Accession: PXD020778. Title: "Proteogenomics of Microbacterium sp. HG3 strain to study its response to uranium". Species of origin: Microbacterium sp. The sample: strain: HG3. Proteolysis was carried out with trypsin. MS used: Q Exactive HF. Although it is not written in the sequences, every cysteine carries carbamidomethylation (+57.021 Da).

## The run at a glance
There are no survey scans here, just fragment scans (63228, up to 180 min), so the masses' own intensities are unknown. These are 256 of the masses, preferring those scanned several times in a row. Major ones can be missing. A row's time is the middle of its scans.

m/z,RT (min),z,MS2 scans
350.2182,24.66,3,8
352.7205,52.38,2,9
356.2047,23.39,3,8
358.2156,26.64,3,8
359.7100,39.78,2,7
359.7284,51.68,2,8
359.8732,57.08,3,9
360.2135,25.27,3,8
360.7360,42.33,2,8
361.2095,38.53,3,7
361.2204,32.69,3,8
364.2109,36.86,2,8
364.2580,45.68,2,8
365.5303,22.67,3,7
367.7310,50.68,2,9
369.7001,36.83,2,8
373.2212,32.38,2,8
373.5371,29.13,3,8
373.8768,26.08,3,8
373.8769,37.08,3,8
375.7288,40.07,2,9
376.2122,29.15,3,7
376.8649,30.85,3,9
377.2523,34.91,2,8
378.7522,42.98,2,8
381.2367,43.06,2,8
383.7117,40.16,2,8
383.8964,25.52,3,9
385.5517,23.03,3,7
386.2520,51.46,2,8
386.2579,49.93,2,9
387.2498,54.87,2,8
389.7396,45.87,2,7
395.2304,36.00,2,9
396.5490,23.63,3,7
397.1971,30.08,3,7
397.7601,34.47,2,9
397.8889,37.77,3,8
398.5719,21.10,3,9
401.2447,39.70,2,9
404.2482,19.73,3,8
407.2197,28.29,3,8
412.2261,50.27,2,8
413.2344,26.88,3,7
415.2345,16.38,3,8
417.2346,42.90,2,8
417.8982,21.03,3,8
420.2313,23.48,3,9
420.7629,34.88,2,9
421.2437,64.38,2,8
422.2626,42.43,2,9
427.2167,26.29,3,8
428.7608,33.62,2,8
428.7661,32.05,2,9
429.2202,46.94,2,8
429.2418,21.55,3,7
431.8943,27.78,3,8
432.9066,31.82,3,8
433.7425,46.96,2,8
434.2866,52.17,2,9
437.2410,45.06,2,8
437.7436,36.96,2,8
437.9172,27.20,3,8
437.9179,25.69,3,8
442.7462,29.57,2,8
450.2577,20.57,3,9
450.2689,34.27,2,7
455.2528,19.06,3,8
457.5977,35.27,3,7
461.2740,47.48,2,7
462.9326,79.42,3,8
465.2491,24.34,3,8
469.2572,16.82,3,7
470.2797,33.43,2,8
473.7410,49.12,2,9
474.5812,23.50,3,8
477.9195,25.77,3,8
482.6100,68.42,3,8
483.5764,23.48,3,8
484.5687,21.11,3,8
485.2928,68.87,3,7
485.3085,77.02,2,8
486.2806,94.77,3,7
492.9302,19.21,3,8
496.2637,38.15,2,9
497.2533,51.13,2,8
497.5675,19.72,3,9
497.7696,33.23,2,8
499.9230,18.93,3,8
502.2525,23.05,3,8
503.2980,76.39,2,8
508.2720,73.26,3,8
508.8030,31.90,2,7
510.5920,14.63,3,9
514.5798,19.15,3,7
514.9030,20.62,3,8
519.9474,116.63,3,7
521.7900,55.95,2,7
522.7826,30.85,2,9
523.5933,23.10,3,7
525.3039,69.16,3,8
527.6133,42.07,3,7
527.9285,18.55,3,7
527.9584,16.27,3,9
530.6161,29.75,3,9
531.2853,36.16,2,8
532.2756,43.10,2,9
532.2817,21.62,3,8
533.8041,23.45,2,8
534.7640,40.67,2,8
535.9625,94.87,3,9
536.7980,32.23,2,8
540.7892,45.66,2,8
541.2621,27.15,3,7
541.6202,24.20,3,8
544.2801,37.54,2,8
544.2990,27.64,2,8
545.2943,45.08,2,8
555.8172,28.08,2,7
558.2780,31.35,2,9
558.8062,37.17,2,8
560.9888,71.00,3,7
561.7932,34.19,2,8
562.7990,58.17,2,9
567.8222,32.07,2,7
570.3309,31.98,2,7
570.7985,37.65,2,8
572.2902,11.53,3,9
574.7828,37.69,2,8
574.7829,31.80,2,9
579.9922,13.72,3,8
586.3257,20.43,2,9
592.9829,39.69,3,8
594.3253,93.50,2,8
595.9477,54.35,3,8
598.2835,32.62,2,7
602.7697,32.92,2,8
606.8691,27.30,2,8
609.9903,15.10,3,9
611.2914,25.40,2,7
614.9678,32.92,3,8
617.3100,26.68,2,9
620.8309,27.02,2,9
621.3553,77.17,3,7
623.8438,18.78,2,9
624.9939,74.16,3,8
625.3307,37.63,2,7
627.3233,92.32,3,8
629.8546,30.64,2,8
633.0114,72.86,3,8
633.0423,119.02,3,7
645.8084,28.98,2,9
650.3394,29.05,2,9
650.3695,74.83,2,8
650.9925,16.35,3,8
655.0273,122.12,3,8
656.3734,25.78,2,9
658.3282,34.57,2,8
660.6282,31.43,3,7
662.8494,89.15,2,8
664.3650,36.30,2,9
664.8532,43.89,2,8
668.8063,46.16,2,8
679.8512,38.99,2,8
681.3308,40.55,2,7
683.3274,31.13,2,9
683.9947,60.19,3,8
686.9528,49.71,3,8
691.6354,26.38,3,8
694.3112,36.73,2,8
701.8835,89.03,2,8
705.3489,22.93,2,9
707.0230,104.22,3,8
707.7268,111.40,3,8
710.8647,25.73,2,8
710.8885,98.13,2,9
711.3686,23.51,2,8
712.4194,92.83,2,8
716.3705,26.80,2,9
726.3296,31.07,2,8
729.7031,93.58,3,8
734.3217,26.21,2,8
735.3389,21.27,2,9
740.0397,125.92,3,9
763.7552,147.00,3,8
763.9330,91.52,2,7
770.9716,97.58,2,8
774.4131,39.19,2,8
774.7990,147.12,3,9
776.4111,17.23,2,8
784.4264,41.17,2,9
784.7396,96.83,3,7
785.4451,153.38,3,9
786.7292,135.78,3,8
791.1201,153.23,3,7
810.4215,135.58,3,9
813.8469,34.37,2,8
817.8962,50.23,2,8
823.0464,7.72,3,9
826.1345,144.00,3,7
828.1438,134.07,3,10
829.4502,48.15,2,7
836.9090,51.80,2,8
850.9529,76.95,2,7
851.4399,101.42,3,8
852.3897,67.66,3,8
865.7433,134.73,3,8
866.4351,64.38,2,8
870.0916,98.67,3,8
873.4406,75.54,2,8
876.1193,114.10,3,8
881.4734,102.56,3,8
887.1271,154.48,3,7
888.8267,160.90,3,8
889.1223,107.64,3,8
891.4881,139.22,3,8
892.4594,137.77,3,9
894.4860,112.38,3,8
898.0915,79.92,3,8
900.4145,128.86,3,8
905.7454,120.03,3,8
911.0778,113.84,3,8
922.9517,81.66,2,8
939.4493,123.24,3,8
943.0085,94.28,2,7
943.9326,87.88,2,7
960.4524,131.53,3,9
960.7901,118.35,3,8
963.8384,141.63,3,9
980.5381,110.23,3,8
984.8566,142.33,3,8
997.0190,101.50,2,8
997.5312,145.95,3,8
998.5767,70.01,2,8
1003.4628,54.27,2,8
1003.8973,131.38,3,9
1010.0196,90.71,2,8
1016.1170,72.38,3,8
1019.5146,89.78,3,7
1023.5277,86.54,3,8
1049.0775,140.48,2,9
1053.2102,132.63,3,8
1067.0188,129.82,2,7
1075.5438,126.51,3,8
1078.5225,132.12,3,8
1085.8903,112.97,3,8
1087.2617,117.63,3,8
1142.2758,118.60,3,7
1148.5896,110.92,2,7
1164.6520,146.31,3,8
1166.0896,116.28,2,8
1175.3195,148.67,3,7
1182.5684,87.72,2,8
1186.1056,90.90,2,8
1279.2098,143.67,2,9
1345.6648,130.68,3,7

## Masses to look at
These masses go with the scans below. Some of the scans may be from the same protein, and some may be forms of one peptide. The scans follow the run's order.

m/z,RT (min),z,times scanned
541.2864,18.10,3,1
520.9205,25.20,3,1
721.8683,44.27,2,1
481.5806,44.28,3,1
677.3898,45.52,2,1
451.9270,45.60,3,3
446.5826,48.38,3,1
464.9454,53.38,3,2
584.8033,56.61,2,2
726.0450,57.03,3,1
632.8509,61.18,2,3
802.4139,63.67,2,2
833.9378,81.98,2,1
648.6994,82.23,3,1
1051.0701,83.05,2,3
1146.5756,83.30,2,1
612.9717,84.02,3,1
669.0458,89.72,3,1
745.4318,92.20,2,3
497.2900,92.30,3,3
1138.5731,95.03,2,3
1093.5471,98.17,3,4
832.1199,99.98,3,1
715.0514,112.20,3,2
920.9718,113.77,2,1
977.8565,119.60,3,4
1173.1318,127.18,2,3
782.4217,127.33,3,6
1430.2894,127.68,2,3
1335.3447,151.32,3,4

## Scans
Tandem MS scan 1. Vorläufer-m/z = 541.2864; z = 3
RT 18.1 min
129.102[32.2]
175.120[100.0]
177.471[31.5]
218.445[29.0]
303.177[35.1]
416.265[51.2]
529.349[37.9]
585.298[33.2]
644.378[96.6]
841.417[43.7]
Interpretation: GLREEQQHDLLAGR (99%)
Peak identities: y1+ = 175.120, y6+ = 644.378, y4+ = 416.265, b7+ = 841.417, y5+ = 529.349, y3+ = 303.177, b5+ = 585.298

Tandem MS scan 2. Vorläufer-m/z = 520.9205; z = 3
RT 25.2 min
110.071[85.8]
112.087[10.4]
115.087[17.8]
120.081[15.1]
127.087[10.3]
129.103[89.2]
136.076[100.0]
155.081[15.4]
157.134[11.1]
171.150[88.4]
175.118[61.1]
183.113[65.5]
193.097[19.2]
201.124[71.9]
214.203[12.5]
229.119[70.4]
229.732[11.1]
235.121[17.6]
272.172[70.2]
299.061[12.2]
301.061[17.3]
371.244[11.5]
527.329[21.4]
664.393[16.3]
Interpretation: LDAGYETM(ox)HGVVPR (90%)
Peak identities: imm. Y = 136.076, imm. H = 110.071, a2+ = 201.124, b2+ = 229.119, y2+ = 272.172, y1+ = 175.118, y5+ = 527.329, y6+ = 664.393, y3+ = 371.244, imm. R-NH3 = 112.087

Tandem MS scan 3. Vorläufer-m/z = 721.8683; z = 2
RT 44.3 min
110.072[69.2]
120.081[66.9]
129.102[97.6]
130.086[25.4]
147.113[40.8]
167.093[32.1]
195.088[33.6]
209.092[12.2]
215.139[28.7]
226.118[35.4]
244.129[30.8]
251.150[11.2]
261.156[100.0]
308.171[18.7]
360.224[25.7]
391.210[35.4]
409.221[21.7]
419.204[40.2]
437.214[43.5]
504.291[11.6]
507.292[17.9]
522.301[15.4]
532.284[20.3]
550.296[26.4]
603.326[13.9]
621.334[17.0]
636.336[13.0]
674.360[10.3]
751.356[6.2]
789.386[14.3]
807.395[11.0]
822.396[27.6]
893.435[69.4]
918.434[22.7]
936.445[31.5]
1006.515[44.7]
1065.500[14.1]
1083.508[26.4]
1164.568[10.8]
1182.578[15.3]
Interpretation: ELGHLAADEFVNK (99%)
Peak identities: y2+ = 261.156, y1-H2O+ = 129.102, y8+ = 893.435, imm. H = 110.072, imm. F = 120.081, y9+ = 1006.515, b4+ = 437.214, y1+ = 147.113, b4-H2O+ = 419.204, int(GH) = 195.088, int(GH-CO) = 167.093, b9+ = 936.445, y2-NH3+ = 244.129, a2+ = 215.139, y7+ = 822.396, b5+ = 550.296, b10+ = 1083.508, y3+ = 360.224, y1-NH3+ = 130.086, b9-H2O+ = 918.434, a4+ = 409.221, b5-H2O+ = 532.284, int(LGH) = 308.171, y4+ = 507.292, b6+ = 621.334, a5+ = 522.301, b11+ = 1182.578, b8-H2O+ = 789.386, b10-H2O+ = 1065.500, b6-H2O+ = 603.326, y5+ = 636.336, int(HL) = 251.150, b8+ = 807.395, b11-H2O+ = 1164.568, b7-H2O+ = 674.360, y6+ = 751.356

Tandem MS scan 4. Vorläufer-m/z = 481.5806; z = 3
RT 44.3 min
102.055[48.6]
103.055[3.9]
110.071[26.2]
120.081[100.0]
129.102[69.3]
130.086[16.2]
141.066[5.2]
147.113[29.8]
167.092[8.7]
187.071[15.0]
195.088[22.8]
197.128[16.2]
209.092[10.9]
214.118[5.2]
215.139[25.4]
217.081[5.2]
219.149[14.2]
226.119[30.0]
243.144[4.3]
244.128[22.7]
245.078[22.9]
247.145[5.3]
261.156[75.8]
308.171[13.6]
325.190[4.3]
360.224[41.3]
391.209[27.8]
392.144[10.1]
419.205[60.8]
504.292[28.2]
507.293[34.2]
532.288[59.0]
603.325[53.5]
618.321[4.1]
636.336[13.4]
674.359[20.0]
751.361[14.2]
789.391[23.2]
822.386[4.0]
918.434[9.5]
The same neutral mass as scan 3, in a different charge state and at about the same time. Shared peaks include that scan's y1+, y2+, y3+, y4+, y5+ and y6+.
Interpretation: ELGHLAADEFVNK (99%)
Peak identities: imm. F = 120.081, y2+ = 261.156, y1-H2O+ = 129.102, b4-H2O+ = 419.205, b5-H2O+ = 532.288, b6-H2O+ = 603.325, a1+ = 102.055, y3+ = 360.224, y4+ = 507.293, y1+ = 147.113, imm. H = 110.071, a2+ = 215.139, b8-H2O+ = 789.391, int(DE) = 245.078, int(GH) = 195.088, y2-NH3+ = 244.128, b7-H2O+ = 674.359, y1-NH3+ = 130.086, int(AD) = 187.071, y6+ = 751.361, int(FV-CO) = 219.149, int(LGH) = 308.171, y5+ = 636.336, int(DEF) = 392.144, b9-H2O+ = 918.434, int(GH-CO) = 167.092, int(FV) = 247.145, int(VN) = 214.118, int(DE-CO) = 217.081, y2-H2O+ = 243.144, y5-H2O+ = 618.321

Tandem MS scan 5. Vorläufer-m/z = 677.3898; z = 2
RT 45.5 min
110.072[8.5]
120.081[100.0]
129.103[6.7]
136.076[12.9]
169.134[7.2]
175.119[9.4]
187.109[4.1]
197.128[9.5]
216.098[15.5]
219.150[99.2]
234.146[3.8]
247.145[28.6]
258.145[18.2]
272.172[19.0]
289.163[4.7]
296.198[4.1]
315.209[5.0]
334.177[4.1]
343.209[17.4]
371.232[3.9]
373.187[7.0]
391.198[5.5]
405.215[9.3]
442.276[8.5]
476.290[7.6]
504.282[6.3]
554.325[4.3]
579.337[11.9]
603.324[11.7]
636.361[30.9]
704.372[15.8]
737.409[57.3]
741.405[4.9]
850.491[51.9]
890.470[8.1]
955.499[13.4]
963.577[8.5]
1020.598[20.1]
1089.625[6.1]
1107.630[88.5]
Interpretation: FVSGLLTGHVAPR (90%)
Peak identities: imm. F = 120.081, a2+ = 219.150, y11+ = 1107.630, y7+ = 737.409, y8+ = 850.491, y6+ = 636.361, b2+ = 247.145, y10+ = 1020.598, y2+ = 272.172, int(SGL) = 258.145, y3+ = 343.209, y5+ = 579.337, y1+ = 175.119, y9+ = 963.577, imm. H = 110.072, y4+ = 442.276, a5+ = 476.290, b4-H2O+ = 373.187, b5+ = 504.282, y11-H2O+ = 1089.625, b4+ = 391.198, int(VS) = 187.109, b3+ = 334.177, int(SGLL) = 371.232
Likely interfering peptide: RLASQQGVDLASVTGTGVGGR (3+, m/z 677.03): y3+ = 289.163, y7+ = 603.324, y8+ = 704.372, b7+ = 741.405, y10+ = 890.470, b9+ = 955.499

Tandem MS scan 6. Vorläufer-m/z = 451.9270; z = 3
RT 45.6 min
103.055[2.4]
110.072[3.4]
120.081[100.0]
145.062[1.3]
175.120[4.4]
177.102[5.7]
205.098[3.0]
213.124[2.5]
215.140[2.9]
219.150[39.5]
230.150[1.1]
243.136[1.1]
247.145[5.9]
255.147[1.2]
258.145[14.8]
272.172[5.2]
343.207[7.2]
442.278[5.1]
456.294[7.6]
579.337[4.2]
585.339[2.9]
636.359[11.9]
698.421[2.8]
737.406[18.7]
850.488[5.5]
The same neutral mass as scan 5, at another charge and at about the same time. The peaks in common include that scan's y1+, y2+, y3+, y4+, y5+, y6+, y7+ and y8+.
Interpretation: FVSGLLTGHVAPR (99%)
Peak identities: imm. F = 120.081, a2+ = 219.150, y7+ = 737.406, int(SGL) = 258.145, y6+ = 636.359, y3+ = 343.207, b2+ = 247.145, y8+ = 850.488, y2+ = 272.172, y4+ = 442.278, y1+ = 175.120, y5+ = 579.337, imm. H = 110.072, int(LT) = 215.140, int(SG) = 145.062, y2-NH3+ = 255.147

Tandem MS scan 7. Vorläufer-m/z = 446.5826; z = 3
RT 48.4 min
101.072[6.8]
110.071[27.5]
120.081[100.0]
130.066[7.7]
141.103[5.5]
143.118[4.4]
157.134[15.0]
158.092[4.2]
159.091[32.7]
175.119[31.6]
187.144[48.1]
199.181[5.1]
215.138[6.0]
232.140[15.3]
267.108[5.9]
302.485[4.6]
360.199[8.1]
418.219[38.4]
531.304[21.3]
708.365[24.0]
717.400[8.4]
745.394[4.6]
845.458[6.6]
Interpretation: LLEHSGAVLWGR (99%)
Peak identities: y3+ = 418.219, imm. W = 159.091, y1+ = 175.119, imm. H = 110.071, b7+ = 708.365, y4+ = 531.304, y2+ = 232.140, y8+ = 845.458, int(EH) = 267.108, a2+ = 199.181, y1-NH3+ = 158.092

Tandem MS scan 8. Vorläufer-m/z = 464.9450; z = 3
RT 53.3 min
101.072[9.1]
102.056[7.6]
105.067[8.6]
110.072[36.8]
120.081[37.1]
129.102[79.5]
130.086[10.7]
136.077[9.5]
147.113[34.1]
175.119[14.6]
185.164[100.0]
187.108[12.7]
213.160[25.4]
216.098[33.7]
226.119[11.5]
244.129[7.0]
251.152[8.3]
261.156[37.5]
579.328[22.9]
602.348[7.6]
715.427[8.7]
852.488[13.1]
Interpretation: VLSQLHLLVENK (99%)
Peak identities: a2+ = 185.164, y1-H2O+ = 129.102, y2+ = 261.156, imm. H = 110.072, y1+ = 147.113, int(SQ) = 216.098, b2+ = 213.160, y7+ = 852.488, y1-NH3+ = 130.086, imm. Q = 101.072, y6+ = 715.427, int(LH) = 251.152, imm. E = 102.056, y5+ = 602.348, y2-NH3+ = 244.129

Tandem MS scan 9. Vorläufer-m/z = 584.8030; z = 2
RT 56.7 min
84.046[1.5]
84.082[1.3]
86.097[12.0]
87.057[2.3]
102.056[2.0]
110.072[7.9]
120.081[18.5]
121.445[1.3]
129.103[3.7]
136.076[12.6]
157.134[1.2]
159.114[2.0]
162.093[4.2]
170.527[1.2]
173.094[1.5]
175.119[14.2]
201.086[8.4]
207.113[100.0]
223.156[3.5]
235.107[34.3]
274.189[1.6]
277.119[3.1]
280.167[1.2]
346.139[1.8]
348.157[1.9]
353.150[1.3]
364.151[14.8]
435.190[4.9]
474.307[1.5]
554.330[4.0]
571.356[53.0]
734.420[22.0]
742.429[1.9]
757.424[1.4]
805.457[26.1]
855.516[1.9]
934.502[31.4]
Interpretation: SFEAYPSLVR (99%)
Peak identities: a2+ = 207.113, y5+ = 571.356, b2+ = 235.107, y8+ = 934.502, y7+ = 805.457, y6+ = 734.420, imm. F = 120.081, b3+ = 364.151, y1+ = 175.119, imm. Y = 136.076, imm. L/I = 86.097, int(EA) = 201.086, b4+ = 435.190, y5-NH3+ = 554.330, int(FE) = 277.119, imm. E = 102.056, int(FEA) = 348.157, b3-H2O+ = 346.139, y2+ = 274.189, int(EA-CO) = 173.094, y4+ = 474.307, imm. E-H2O = 84.046

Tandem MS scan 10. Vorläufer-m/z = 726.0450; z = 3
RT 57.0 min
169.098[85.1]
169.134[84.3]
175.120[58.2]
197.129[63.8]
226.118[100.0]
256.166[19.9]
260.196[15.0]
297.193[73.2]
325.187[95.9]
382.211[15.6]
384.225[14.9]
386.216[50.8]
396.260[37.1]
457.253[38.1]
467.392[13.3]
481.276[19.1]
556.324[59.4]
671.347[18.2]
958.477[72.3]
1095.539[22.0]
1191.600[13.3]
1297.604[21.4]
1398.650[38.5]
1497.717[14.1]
Interpretation: VPAGVGVVVTSDHGMVDVAPNR (99%)
Peak identities: int(PAG) = 226.118, b4+ = 325.187, int(PA) = 169.098, a2+ = 169.134, a4+ = 297.193, y9+ = 958.477, b2+ = 197.129, y5+ = 556.324, y1+ = 175.120, y3+ = 386.216, y13+ = 1398.650, y4+ = 457.253, y10+ = 1095.539, y12+ = 1297.604, int(VGV) = 256.166, b6+ = 481.276, y6+ = 671.347, int(VAPN) = 382.211, y14+ = 1497.717

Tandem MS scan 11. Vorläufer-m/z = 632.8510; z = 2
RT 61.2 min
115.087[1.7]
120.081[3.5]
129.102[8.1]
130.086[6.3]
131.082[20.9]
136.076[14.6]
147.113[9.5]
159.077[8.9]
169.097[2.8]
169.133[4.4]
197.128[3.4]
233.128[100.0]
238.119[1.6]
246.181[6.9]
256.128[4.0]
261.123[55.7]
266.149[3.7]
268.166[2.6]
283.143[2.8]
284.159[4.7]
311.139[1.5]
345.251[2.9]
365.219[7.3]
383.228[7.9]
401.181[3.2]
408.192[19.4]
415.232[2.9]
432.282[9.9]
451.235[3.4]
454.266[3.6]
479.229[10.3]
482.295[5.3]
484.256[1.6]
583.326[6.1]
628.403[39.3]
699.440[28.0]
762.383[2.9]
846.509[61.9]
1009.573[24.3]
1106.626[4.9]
Interpretation: SAPYFAPVSVVK (99%)
Peak identities: int(PY-CO) = 233.128, y8+ = 846.509, int(PY) = 261.123, y6+ = 628.403, y7+ = 699.440, y9+ = 1009.573, a2+ = 131.082, int(PYF) = 408.192, imm. Y = 136.076, int(APYF) = 479.229, y4+ = 432.282, y1+ = 147.113, b2+ = 159.077, y1-H2O+ = 129.102, int(PVSV) = 383.228, y2+ = 246.181, y1-NH3+ = 130.086, int(PVSVV) = 482.295, y10+ = 1106.626, int(PVS) = 284.159, int(PV-CO) = 169.133, b3+ = 256.128, int(PVS-H2O) = 266.149, imm. F = 120.081, int(PV) = 197.128, b4-H2O+ = 401.181, int(FAPV) = 415.232, y3+ = 345.251, int(YF-CO) = 283.143, int(AP) = 169.097, int(APV) = 268.166, b3-H2O+ = 238.119, int(YF) = 311.139

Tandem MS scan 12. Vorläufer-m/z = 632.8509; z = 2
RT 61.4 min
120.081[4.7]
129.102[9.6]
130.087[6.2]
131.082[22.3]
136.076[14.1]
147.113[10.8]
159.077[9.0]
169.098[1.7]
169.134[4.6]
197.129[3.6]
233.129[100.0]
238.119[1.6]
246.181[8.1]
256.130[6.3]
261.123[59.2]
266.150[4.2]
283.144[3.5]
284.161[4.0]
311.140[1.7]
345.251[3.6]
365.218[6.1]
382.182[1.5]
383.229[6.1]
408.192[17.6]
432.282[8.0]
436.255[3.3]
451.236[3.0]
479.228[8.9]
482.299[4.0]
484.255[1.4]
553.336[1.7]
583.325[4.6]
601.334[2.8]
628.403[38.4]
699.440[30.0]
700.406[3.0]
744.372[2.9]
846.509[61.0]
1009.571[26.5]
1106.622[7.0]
Same precursor as scan 11 and at about the same time. Shared peaks include scan 11's y2+, y3+, y4+, y6+, y7+, y8+, y9+ and y10+.
Interpretation: SAPYFAPVSVVK (99%)
Peak identities: int(PY-CO) = 233.129, y8+ = 846.509, int(PY) = 261.123, y6+ = 628.403, y7+ = 699.440, y9+ = 1009.571, a2+ = 131.082, int(PYF) = 408.192, imm. Y = 136.076, y1+ = 147.113, y1-H2O+ = 129.102, b2+ = 159.077, int(APYF) = 479.228, y2+ = 246.181, y4+ = 432.282, y10+ = 1106.622, b3+ = 256.130, y1-NH3+ = 130.087, int(PVSV) = 383.229, imm. F = 120.081, int(PV-CO) = 169.134, int(PVS-H2O) = 266.150, int(PVSVV) = 482.299, int(PVS) = 284.161, int(PV) = 197.129, y3+ = 345.251, int(YF-CO) = 283.144, int(YF) = 311.140, int(AP) = 169.098, b3-H2O+ = 238.119

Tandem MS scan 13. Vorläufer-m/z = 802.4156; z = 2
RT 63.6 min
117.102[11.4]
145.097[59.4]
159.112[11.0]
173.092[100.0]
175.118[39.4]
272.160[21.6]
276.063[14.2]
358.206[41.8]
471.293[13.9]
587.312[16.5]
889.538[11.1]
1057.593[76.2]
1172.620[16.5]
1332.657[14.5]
Interpretation: TAVCDPAYLAAIGPGK (90%)
Peak identities: b2+ = 173.092, y11+ = 1057.593, a2+ = 145.097, y4+ = 358.206, b3+ = 272.160, y12+ = 1172.620, y13+ = 1332.657, int(CD) = 276.063, y5+ = 471.293

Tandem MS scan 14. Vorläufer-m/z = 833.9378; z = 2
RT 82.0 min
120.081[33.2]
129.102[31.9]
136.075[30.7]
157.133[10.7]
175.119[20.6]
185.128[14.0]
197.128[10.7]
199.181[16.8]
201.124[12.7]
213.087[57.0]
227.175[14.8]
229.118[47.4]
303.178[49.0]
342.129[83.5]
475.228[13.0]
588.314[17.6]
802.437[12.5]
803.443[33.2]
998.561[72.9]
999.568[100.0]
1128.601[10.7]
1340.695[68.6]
Interpretation: IDVPDEPVTILGDAGR (90%)
Peak identities: int(PDE) = 342.129, y10+ = 998.561, y3+ = 303.178, b2+ = 229.118, y1+ = 175.119, y6+ = 588.314, y5+ = 475.228, a2+ = 201.124, y8+ = 802.437

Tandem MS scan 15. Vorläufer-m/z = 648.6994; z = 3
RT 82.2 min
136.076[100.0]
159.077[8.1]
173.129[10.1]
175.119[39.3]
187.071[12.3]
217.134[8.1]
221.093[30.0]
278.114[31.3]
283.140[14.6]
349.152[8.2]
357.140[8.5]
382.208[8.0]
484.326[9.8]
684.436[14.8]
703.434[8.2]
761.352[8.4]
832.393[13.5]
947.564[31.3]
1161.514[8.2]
Interpretation: unidentified

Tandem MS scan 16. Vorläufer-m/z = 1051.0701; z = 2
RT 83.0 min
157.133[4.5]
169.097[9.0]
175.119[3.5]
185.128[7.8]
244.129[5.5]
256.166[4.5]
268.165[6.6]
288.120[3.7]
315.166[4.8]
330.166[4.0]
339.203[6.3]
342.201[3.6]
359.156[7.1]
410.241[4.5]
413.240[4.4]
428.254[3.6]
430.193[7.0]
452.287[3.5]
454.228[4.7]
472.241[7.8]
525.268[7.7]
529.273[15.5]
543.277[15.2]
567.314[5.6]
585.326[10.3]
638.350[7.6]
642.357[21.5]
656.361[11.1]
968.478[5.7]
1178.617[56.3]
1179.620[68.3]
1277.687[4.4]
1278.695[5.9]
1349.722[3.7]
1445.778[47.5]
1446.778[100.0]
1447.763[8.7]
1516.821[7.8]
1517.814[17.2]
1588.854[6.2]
Interpretation: ALLDTAAPAVPLGGPDLPQER (99%)
Peak identities: y11+ isotope = 1179.620, y11+ = 1178.617, y14+ = 1445.778, y5+ = 642.357, y4+ = 529.273, b7+ = 656.361, b6+ = 585.326, int(AP) = 169.097, b2+ = 185.128, y15+ = 1516.821, b7-H2O+ = 638.350, int(DTAA) = 359.156, int(PAV) = 268.165, int(LPQ) = 339.203, y12+ isotope = 1278.695, y9+ = 968.478, b6-H2O+ = 567.314, int(TAA) = 244.129, int(DLPQ) = 454.228, a2+ = 157.133, y12+ = 1277.687, b4+ = 413.240, int(LDT) = 330.166, int(DTA) = 288.120, int(LLD) = 342.201, y1+ = 175.119

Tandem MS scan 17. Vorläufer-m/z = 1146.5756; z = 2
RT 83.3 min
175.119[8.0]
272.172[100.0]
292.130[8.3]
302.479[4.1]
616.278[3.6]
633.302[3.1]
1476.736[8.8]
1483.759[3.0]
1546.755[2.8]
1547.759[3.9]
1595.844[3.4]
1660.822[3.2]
Interpretation: GAYQNVLATNEQIATM(ox)IADPR (90%)
Peak identities: y2+ = 272.172, b3+ = 292.130, y1+ = 175.119, y14+ isotope = 1547.759, b6-NH3+ = 616.278, y15-CH4SO+ = 1595.844, b6+ = 633.302, y14+ = 1546.755

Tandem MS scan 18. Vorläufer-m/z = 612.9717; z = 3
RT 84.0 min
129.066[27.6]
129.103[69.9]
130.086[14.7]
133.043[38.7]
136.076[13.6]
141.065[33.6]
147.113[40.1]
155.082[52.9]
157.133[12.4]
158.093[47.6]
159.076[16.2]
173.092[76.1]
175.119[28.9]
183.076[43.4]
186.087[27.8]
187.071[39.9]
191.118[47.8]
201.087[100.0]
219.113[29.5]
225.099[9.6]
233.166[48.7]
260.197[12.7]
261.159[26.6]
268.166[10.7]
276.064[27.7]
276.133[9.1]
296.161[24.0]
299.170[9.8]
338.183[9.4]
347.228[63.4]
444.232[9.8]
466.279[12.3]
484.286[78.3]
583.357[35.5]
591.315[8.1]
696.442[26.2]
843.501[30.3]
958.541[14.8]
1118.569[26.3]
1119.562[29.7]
Interpretation: not identified
Part of the spectrum fits: EALFAGECDFLVHSLK (3+, m/z 612.64): y1+ = 147.113, b2+ = 201.087, y2+ = 260.197, y3+ = 347.228, y4+ = 484.286, y5+ = 583.357, y6+ = 696.442, y8+ = 958.541, y9+ = 1118.569

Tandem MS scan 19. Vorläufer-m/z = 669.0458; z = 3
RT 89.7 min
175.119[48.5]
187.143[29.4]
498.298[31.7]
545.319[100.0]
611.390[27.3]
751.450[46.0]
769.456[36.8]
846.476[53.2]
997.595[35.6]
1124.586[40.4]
Interpretation: RVLEIGTLGGYSTIWLAR (85%)
Peak identities: y4+ = 545.319, y7+ = 846.476, y1+ = 175.119, b7-H2O+ = 751.450, b7+ = 769.456, b4+ = 498.298, b5+ = 611.390

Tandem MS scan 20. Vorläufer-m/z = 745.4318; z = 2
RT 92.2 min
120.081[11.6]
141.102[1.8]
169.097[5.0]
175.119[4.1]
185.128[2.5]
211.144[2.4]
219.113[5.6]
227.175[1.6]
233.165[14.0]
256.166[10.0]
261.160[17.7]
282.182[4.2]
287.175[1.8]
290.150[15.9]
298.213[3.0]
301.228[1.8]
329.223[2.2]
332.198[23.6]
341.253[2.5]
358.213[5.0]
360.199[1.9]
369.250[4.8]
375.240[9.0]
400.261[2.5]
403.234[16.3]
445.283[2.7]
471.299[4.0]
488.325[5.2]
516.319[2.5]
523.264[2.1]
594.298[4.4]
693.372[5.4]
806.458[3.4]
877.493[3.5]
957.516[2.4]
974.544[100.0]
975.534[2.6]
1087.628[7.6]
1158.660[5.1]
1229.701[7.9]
Interpretation: LFAALPAIVAYGQR (99%)
Peak identities: y9+ = 974.544, b3+ = 332.198, b2+ = 261.160, b4+ = 403.234, int(FAA) = 290.150, a2+ = 233.165, imm. F = 120.081, int(AAL) = 256.166, a4+ = 375.240, y12+ = 1229.701, y10+ = 1087.628, int(FA) = 219.113, y6+ = 693.372, a5+ = 488.325, y11+ = 1158.660, int(PA) = 169.097, y5+ = 594.298, int(ALP) = 282.182, y1+ = 175.119, y8+ = 877.493, y7+ = 806.458, int(AL) = 185.128, b5+ = 516.319, int(LP) = 211.144, y9-NH3+ = 957.516, y4+ = 523.264, y3+ = 360.199, int(PA-CO) = 141.102

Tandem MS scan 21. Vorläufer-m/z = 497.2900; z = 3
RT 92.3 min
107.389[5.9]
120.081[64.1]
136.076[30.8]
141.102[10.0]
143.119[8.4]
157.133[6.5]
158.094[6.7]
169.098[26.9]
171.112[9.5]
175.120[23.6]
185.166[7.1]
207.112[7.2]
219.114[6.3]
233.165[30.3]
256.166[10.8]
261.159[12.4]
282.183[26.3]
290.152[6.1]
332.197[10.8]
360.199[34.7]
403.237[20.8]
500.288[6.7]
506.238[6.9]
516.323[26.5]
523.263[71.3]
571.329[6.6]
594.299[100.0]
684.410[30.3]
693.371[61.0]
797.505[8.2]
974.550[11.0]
Same neutral mass as scan 20, at another charge and at about the same time. Recurring here: that scan's b4+, b5+, y1+, y3+, y4+, y5+, y6+ and y9+.
Interpretation: LFAALPAIVAYGQR (99%)
Peak identities: y5+ = 594.299, y4+ = 523.263, imm. F = 120.081, y6+ = 693.371, y3+ = 360.199, imm. Y = 136.076, a2+ = 233.165, b7+ = 684.410, int(PA) = 169.098, b5+ = 516.323, int(ALP) = 282.183, y1+ = 175.120, b4+ = 403.237, b2+ = 261.159, y9+ = 974.550, int(AAL) = 256.166, b3+ = 332.197, int(PA-CO) = 141.102, int(VA) = 171.112, int(VA-CO) = 143.119, b8+ = 797.505, y4-NH3+ = 506.238, y1-NH3+ = 158.094, y11-NH3++ = 571.329, int(FA) = 219.114, int(FAA) = 290.152

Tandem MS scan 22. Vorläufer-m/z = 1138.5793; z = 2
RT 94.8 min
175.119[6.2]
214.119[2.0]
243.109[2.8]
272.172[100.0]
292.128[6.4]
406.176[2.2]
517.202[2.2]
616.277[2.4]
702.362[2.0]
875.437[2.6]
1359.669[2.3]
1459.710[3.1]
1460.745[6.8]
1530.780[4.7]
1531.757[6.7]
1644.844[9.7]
Compared with scan 17, the neutral mass is about 15.99 Da lighter. Shared peaks include that scan's b3+, y1+ and y2+. Shifted by that mass: that scan's y14+ to 1530.780.
Interpretation: GAYQNVLATNEQIATMIADPR (90%)
Peak identities: y2+ = 272.172, b3+ = 292.128, y1+ = 175.119, y14+ = 1530.780, y13+ = 1459.710, int(QN) = 243.109, b6-NH3+ = 616.277, b5-NH3+ = 517.202, int(YQN) = 406.176, y6+ = 702.362, int(NV) = 214.119

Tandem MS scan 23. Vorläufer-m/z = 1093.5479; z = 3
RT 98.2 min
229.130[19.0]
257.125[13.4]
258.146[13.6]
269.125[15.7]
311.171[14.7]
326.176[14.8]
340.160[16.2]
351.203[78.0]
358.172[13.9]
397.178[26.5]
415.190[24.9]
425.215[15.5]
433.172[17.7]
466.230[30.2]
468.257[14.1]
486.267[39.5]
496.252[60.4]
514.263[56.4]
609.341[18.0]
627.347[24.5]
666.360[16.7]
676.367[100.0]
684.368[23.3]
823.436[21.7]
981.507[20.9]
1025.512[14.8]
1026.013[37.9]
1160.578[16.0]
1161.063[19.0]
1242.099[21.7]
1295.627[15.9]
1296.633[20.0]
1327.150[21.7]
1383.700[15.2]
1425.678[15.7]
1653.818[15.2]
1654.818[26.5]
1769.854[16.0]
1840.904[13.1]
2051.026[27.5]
Interpretation: AGGATGVIGIYGPDPLADTKEGQEGTFPLDFGK (90%)
Peak identities: y6+ = 676.367, y3+ = 351.203, b7-H2O+ = 496.252, b7+ = 514.263, a7+ = 486.267, y4+ = 466.230, y15+ isotope = 1654.818, b6+ = 415.190, b8+ = 627.347, b9+ = 684.368, y7+ = 823.436, y9+ = 981.507, y12+ isotope = 1296.633, a4+ = 229.130, b8-H2O+ = 609.341, int(YGPD) = 433.172, b9-H2O+ = 666.360, b5-H2O+ = 340.160, y12+ = 1295.627, y15+ = 1653.818, y19++ = 1025.512, b5+ = 358.172, int(KE) = 258.146, b4+ = 257.125

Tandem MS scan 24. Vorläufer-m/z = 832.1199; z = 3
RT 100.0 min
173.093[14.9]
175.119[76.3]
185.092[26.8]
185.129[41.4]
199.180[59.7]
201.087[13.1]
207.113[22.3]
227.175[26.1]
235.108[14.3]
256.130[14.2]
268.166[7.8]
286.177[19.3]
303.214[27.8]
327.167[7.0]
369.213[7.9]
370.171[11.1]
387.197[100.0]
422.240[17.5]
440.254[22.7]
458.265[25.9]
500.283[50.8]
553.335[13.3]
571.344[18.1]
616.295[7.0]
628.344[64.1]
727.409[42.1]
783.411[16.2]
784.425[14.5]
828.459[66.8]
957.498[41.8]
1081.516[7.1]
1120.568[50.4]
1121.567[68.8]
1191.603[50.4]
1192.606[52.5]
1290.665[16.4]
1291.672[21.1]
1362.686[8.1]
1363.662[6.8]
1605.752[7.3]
Interpretation: no reliable match

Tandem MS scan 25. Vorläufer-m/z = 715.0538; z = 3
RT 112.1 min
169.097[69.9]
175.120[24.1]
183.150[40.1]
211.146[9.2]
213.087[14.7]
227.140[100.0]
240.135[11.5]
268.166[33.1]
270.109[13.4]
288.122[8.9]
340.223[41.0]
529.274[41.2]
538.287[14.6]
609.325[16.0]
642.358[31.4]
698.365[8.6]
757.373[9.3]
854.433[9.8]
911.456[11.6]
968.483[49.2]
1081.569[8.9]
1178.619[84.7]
Relative to scan 16, this peptide measures about 42.01 Da heavier. The peaks in common include scan 16's y1+, y4+, y5+, y9+ and y11+. Moved by the same mass: that scan's b2+ to 227.140, b7+ to 698.365.
Interpretation: (ac)-ALLDTAAPAVPLGGPDLPQER (99%)
Peak identities: b2+ = 227.140, y11+ = 1178.619, int(AP) = 169.097, y9+ = 968.483, y4+ = 529.274, b3+ = 340.223, int(PL-CO) = 183.150, int(PAV) = 268.166, y5+ = 642.358, y1+ = 175.120, b6-H2O+ = 609.325, int(PD) = 213.087, b5-H2O+ = 538.287, int(GPD) = 270.109, y8+ = 911.456, int(AAP) = 240.135, y7+ = 854.433, y6+ = 757.373, int(PL) = 211.146, y10+ = 1081.569, int(DTA) = 288.122, b7+ = 698.365

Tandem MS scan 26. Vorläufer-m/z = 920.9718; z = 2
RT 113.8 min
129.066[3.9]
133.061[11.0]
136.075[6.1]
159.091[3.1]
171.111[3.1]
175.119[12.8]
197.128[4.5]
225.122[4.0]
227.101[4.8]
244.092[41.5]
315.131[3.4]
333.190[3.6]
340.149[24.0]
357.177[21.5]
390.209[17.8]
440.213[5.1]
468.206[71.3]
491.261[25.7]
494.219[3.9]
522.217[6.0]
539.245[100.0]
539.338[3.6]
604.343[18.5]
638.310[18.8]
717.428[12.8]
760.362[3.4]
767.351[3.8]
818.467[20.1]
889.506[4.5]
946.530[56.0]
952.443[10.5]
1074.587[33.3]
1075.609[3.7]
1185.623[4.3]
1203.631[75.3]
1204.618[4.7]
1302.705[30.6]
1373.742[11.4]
Interpretation: (pyro)-QIDQAVEQGATLLTGGTR (99%)
Peak identities: b5+ = 539.245, y12+ = 1203.631, b4+ = 468.206, y10+ = 946.530, int(DQ) = 244.092, y11+ = 1074.587, y13+ = 1302.705, y5+ = 491.261, b3+ = 340.149, int(IDQ) = 357.177, y8+ = 818.467, b6+ = 638.310, y6+ = 604.343, y4+ = 390.209, y1+ = 175.119, y7+ = 717.428, y14+ = 1373.742, b9+ = 952.443, b5-NH3+ = 522.217, a4+ = 440.213, a2+ = 197.128, y9+ = 889.506, y12-H2O+ = 1185.623, b2+ = 225.122, int(GA) = 129.066, b7+ = 767.351, y3+ = 333.190, int(DQA) = 315.131, int(AV) = 171.111

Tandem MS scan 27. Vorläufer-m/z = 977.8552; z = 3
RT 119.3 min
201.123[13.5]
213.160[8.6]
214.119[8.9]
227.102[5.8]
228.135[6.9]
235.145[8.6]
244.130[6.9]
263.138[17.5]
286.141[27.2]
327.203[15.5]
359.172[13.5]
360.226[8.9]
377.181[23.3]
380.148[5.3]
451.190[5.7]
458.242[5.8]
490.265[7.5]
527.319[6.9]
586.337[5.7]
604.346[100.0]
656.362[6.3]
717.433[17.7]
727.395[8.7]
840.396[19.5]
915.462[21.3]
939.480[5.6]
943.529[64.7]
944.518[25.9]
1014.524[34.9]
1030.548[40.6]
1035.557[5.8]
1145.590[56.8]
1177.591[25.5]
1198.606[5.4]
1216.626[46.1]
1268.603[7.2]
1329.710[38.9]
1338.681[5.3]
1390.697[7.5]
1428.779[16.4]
Interpretation: VADKIEAGMVYVNLVLADSPELPFGGVK (99%)
Peak identities: y6+ = 604.346, y9+ = 943.529, y11+ = 1145.590, y12+ = 1216.626, y10+ = 1030.548, y13+ = 1329.710, b10+ = 1014.524, b3+ = 286.141, b11+ = 1177.591, int(YVN) = 377.181, b9+ = 915.462, y7+ = 717.433, int(VY) = 263.138, y14+ = 1428.779, int(VNL) = 327.203, int(PFGG) = 359.172, y4+ = 360.226, int(VN) = 214.119, b7+ = 727.395, int(LV) = 213.160, int(VY-CO) = 235.145, y5-NH3+ = 490.265, b13+ = 1390.697, int(NL) = 228.135, b5+ = 527.319, int(DK) = 244.130, b6+ = 656.362, int(PE) = 227.102, b9++ = 458.242, y12-H2O+ = 1198.606

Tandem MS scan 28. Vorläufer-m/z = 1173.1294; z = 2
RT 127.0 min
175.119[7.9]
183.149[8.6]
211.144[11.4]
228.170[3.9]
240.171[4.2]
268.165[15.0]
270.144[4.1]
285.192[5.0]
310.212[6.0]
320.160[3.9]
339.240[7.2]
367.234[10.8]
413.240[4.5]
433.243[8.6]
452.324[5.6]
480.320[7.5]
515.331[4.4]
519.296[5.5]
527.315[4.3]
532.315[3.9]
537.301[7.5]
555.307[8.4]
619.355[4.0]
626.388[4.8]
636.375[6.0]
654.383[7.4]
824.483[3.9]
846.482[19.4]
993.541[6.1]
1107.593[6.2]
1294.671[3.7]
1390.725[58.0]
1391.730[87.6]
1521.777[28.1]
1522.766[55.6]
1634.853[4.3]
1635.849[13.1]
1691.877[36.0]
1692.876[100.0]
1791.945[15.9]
Interpretation: SSLGPLVGIMPWNFPAYQIVR (99%)
Peak identities: y11+ isotope = 1391.730, y11+ = 1390.725, y14+ = 1691.877, y12+ = 1521.777, y7+ = 846.482, int(LGP) = 268.165, int(GPLV) = 367.234, b6+ = 555.307, y1+ = 175.119, int(PLVGI) = 480.320, b6-H2O+ = 537.301, b7+ = 654.383, y9+ = 1107.593, y8+ = 993.541, b7-H2O+ = 636.375, int(PLV) = 310.212, a7+ = 626.388, y4+ = 515.331, a6+ = 527.315, y13+ = 1634.853, b3-H2O+ = 270.144, b9+ = 824.483

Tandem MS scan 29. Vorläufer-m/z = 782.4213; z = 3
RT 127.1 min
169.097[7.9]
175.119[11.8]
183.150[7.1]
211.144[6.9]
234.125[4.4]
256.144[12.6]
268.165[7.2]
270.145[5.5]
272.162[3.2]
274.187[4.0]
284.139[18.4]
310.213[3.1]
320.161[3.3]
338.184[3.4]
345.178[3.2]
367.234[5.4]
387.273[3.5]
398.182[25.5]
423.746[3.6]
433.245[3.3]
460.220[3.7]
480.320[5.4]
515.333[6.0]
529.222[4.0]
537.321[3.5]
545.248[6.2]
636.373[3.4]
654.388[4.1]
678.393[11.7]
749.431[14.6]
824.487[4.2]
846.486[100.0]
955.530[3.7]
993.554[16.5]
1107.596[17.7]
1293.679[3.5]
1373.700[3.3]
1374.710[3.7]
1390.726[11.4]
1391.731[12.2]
Same neutral mass as scan 28, in a different charge state and at about the same time. Shared peaks include that scan's b7+, b9+, y1+, y4+, y7+, y8+, y9+ and y11+.
Interpretation: SSLGPLVGIMPWNFPAYQIVR (99%)
Peak identities: y7+ = 846.486, int(PWN) = 398.182, int(PW) = 284.139, y9+ = 1107.596, y8+ = 993.554, y6+ = 749.431, int(PW-CO) = 256.144, y11+ isotope = 1391.731, y1+ = 175.119, y5+ = 678.393, y11+ = 1390.726, int(PA) = 169.097, int(LGP) = 268.165, int(PL-CO) = 183.150, int(PL) = 211.144, int(PWNF) = 545.248, y4+ = 515.333, b3-H2O+ = 270.145, int(GPLV) = 367.234, int(PLVGI) = 480.320, b9+ = 824.487, b7+ = 654.388, y2+ = 274.187, int(MPWN) = 529.222, y11-NH3+ isotope = 1374.710, b10+ = 955.530, int(PAYQ) = 460.220, y7++ = 423.746, y3+ = 387.273, y10+ = 1293.679, b7-H2O+ = 636.373, y11-NH3+ = 1373.700, b4+ = 345.178, int(PLV) = 310.213

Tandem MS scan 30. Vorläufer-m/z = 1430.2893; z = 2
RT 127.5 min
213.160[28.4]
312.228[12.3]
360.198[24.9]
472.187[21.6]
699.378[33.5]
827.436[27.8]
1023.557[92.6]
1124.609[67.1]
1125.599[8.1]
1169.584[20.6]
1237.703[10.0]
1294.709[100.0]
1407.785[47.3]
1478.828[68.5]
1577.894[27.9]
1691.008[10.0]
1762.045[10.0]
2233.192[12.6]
Interpretation: IVVLDSPQMDALVALGITPVGAPEIGAGR (99%)
Peak identities: y14+ = 1294.709, y11+ = 1023.557, y16+ = 1478.828, y12+ = 1124.609, y15+ = 1407.785, y7+ = 699.378, b2+ = 213.160, y17+ = 1577.894, y9+ = 827.436, y4+ = 360.198, int(PQMD) = 472.187, b11+ = 1169.584, y23+ = 2233.192, b3+ = 312.228, y13+ = 1237.703

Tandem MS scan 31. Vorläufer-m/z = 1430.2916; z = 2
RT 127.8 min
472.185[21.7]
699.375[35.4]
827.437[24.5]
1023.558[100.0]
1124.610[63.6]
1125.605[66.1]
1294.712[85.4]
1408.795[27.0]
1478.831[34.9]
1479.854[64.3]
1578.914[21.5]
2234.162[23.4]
Same precursor as scan 30 and at about the same time. The peaks in common include scan 30's y7+, y9+, y11+, y12+, y14+ and y16+.
Interpretation: IVVLDSPQMDALVALGITPVGAPEIGAGR (60%)
Peak identities: y11+ = 1023.558, y14+ = 1294.712, y12+ isotope = 1125.605, y12+ = 1124.610, y7+ = 699.375, y16+ = 1478.831, y9+ = 827.437, int(PQMD) = 472.185

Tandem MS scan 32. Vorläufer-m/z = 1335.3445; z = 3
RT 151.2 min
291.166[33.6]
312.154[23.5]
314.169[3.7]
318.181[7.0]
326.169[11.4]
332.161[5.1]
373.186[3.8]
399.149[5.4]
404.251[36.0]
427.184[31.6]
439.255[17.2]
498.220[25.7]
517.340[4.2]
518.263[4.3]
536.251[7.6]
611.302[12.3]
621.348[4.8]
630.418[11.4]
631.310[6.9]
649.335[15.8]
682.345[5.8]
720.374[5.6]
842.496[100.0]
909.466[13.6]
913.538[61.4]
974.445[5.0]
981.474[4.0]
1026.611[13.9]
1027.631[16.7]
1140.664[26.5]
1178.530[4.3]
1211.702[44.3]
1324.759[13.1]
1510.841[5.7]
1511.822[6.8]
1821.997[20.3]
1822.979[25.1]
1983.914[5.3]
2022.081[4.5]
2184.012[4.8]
Interpretation: GFPAYLADDLDGTESIGFIAEPDVDAIANLAPDLIIGSK (90%)
Peak identities: y8+ = 842.496, y9+ = 913.538, y12+ = 1211.702, y4+ = 404.251, y3+ = 291.166, int(PDVD) = 427.184, y11+ = 1140.664, int(PDVDA) = 498.220, int(PDV) = 312.154, y18+ = 1821.997, int(PDLI) = 439.255, b6+ = 649.335, y10+ = 1026.611, int(PDVDAI) = 611.302, y6+ = 630.418, int(PDL) = 326.169, b5+ = 536.251, int(IGF) = 318.181, int(PAYLAD) = 631.310, y15+ = 1510.841, b7+ = 720.374, int(PAY) = 332.161, y20+ = 2022.081, b11+ = 1178.530, y5+ = 517.340, b4+ = 373.186, int(IAE) = 314.169

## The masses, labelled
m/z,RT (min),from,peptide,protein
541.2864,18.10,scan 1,GLREEQQHDLLAGR,acyl-CoA oxidase (A0AAD3X0T1)
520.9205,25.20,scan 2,LDAGYETM(ox)HGVVPR,-
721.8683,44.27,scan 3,ELGHLAADEFVNK,Succinate-semialdehyde dehydrogenase (A0A4Y4B152)
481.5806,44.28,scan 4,ELGHLAADEFVNK,Succinate-semialdehyde dehydrogenase (A0A4Y4B152)
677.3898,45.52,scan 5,FVSGLLTGHVAPR,-
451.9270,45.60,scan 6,FVSGLLTGHVAPR,-
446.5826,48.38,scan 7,LLEHSGAVLWGR,-
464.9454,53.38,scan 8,VLSQLHLLVENK,acyl-CoA oxidase (A0AAD3X0T1)
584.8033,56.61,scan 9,SFEAYPSLVR,hisC
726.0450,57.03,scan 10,VPAGVGVVVTSDHGMVDVAPNR,-
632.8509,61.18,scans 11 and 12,SAPYFAPVSVVK,-
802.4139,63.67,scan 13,TAVCDPAYLAAIGPGK,-
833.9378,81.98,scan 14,IDVPDEPVTILGDAGR,-
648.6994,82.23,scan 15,not assigned,-
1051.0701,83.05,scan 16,ALLDTAAPAVPLGGPDLPQER,-
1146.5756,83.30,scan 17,GAYQNVLATNEQIATM(ox)IADPR,Succinate-semialdehyde dehydrogenase (A0A4Y4B152)
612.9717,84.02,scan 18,not assigned,-
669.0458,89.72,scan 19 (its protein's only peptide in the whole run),RVLEIGTLGGYSTIWLAR,Methyltransferase (A0A2T7W7R6) (rests on one peptide)
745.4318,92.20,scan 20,LFAALPAIVAYGQR,Citrate synthase (A0AAD3ZYN8)
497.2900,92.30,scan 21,LFAALPAIVAYGQR,Citrate synthase (A0AAD3ZYN8)
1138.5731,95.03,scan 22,GAYQNVLATNEQIATMIADPR,Succinate-semialdehyde dehydrogenase (A0A4Y4B152)
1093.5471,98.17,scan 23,AGGATGVIGIYGPDPLADTKEGQEGTFPLDFGK,-
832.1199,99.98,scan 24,not assigned,-
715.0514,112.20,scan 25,(ac)-ALLDTAAPAVPLGGPDLPQER,-
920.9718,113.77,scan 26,(pyro)-QIDQAVEQGATLLTGGTR,Succinate-semialdehyde dehydrogenase (A0A4Y4B152)
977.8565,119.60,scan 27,VADKIEAGMVYVNLVLADSPELPFGGVK,Succinate-semialdehyde dehydrogenase (A0A4Y4B152)
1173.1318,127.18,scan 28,SSLGPLVGIMPWNFPAYQIVR,Succinate-semialdehyde dehydrogenase (A0A4Y4B152)
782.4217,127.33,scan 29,SSLGPLVGIMPWNFPAYQIVR,Succinate-semialdehyde dehydrogenase (A0A4Y4B152)
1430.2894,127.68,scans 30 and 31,IVVLDSPQMDALVALGITPVGAPEIGAGR,Iron-siderophore ABC transporter substrate-binding protein (A0AAJ5VBY4)
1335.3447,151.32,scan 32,GFPAYLADDLDGTESIGFIAEPDVDAIANLAPDLIIGSK,Iron-siderophore ABC transporter substrate-binding protein (A0AAJ5VBY4)

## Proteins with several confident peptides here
- Scans 1 and 8: 2 peptides of acyl-CoA oxidase (F6W70_12080, A0AAD3X0T1, Microbacterium maritypicum). These scans cover residues 68-79 and 507-520 of its 688 residues.
- Scans 3, 4, 17, 22, 26, 27, 28 and 29: 5 peptides of Succinate-semialdehyde dehydrogenase (MLI01_04300, A0A4Y4B152, Microbacterium maritypicum). These scans cover residues 122-142, 181-201, 319-336, 402-429 and 436-448 of its 454 residues.
- Scans 30 and 32: 2 peptides of Iron-siderophore ABC transporter substrate-binding protein (PWF71_01605, A0AAJ5VBY4, Microbacterium maritypicum). These scans cover residues 65-132 of its 318 residues. Scan 31 may belong here too.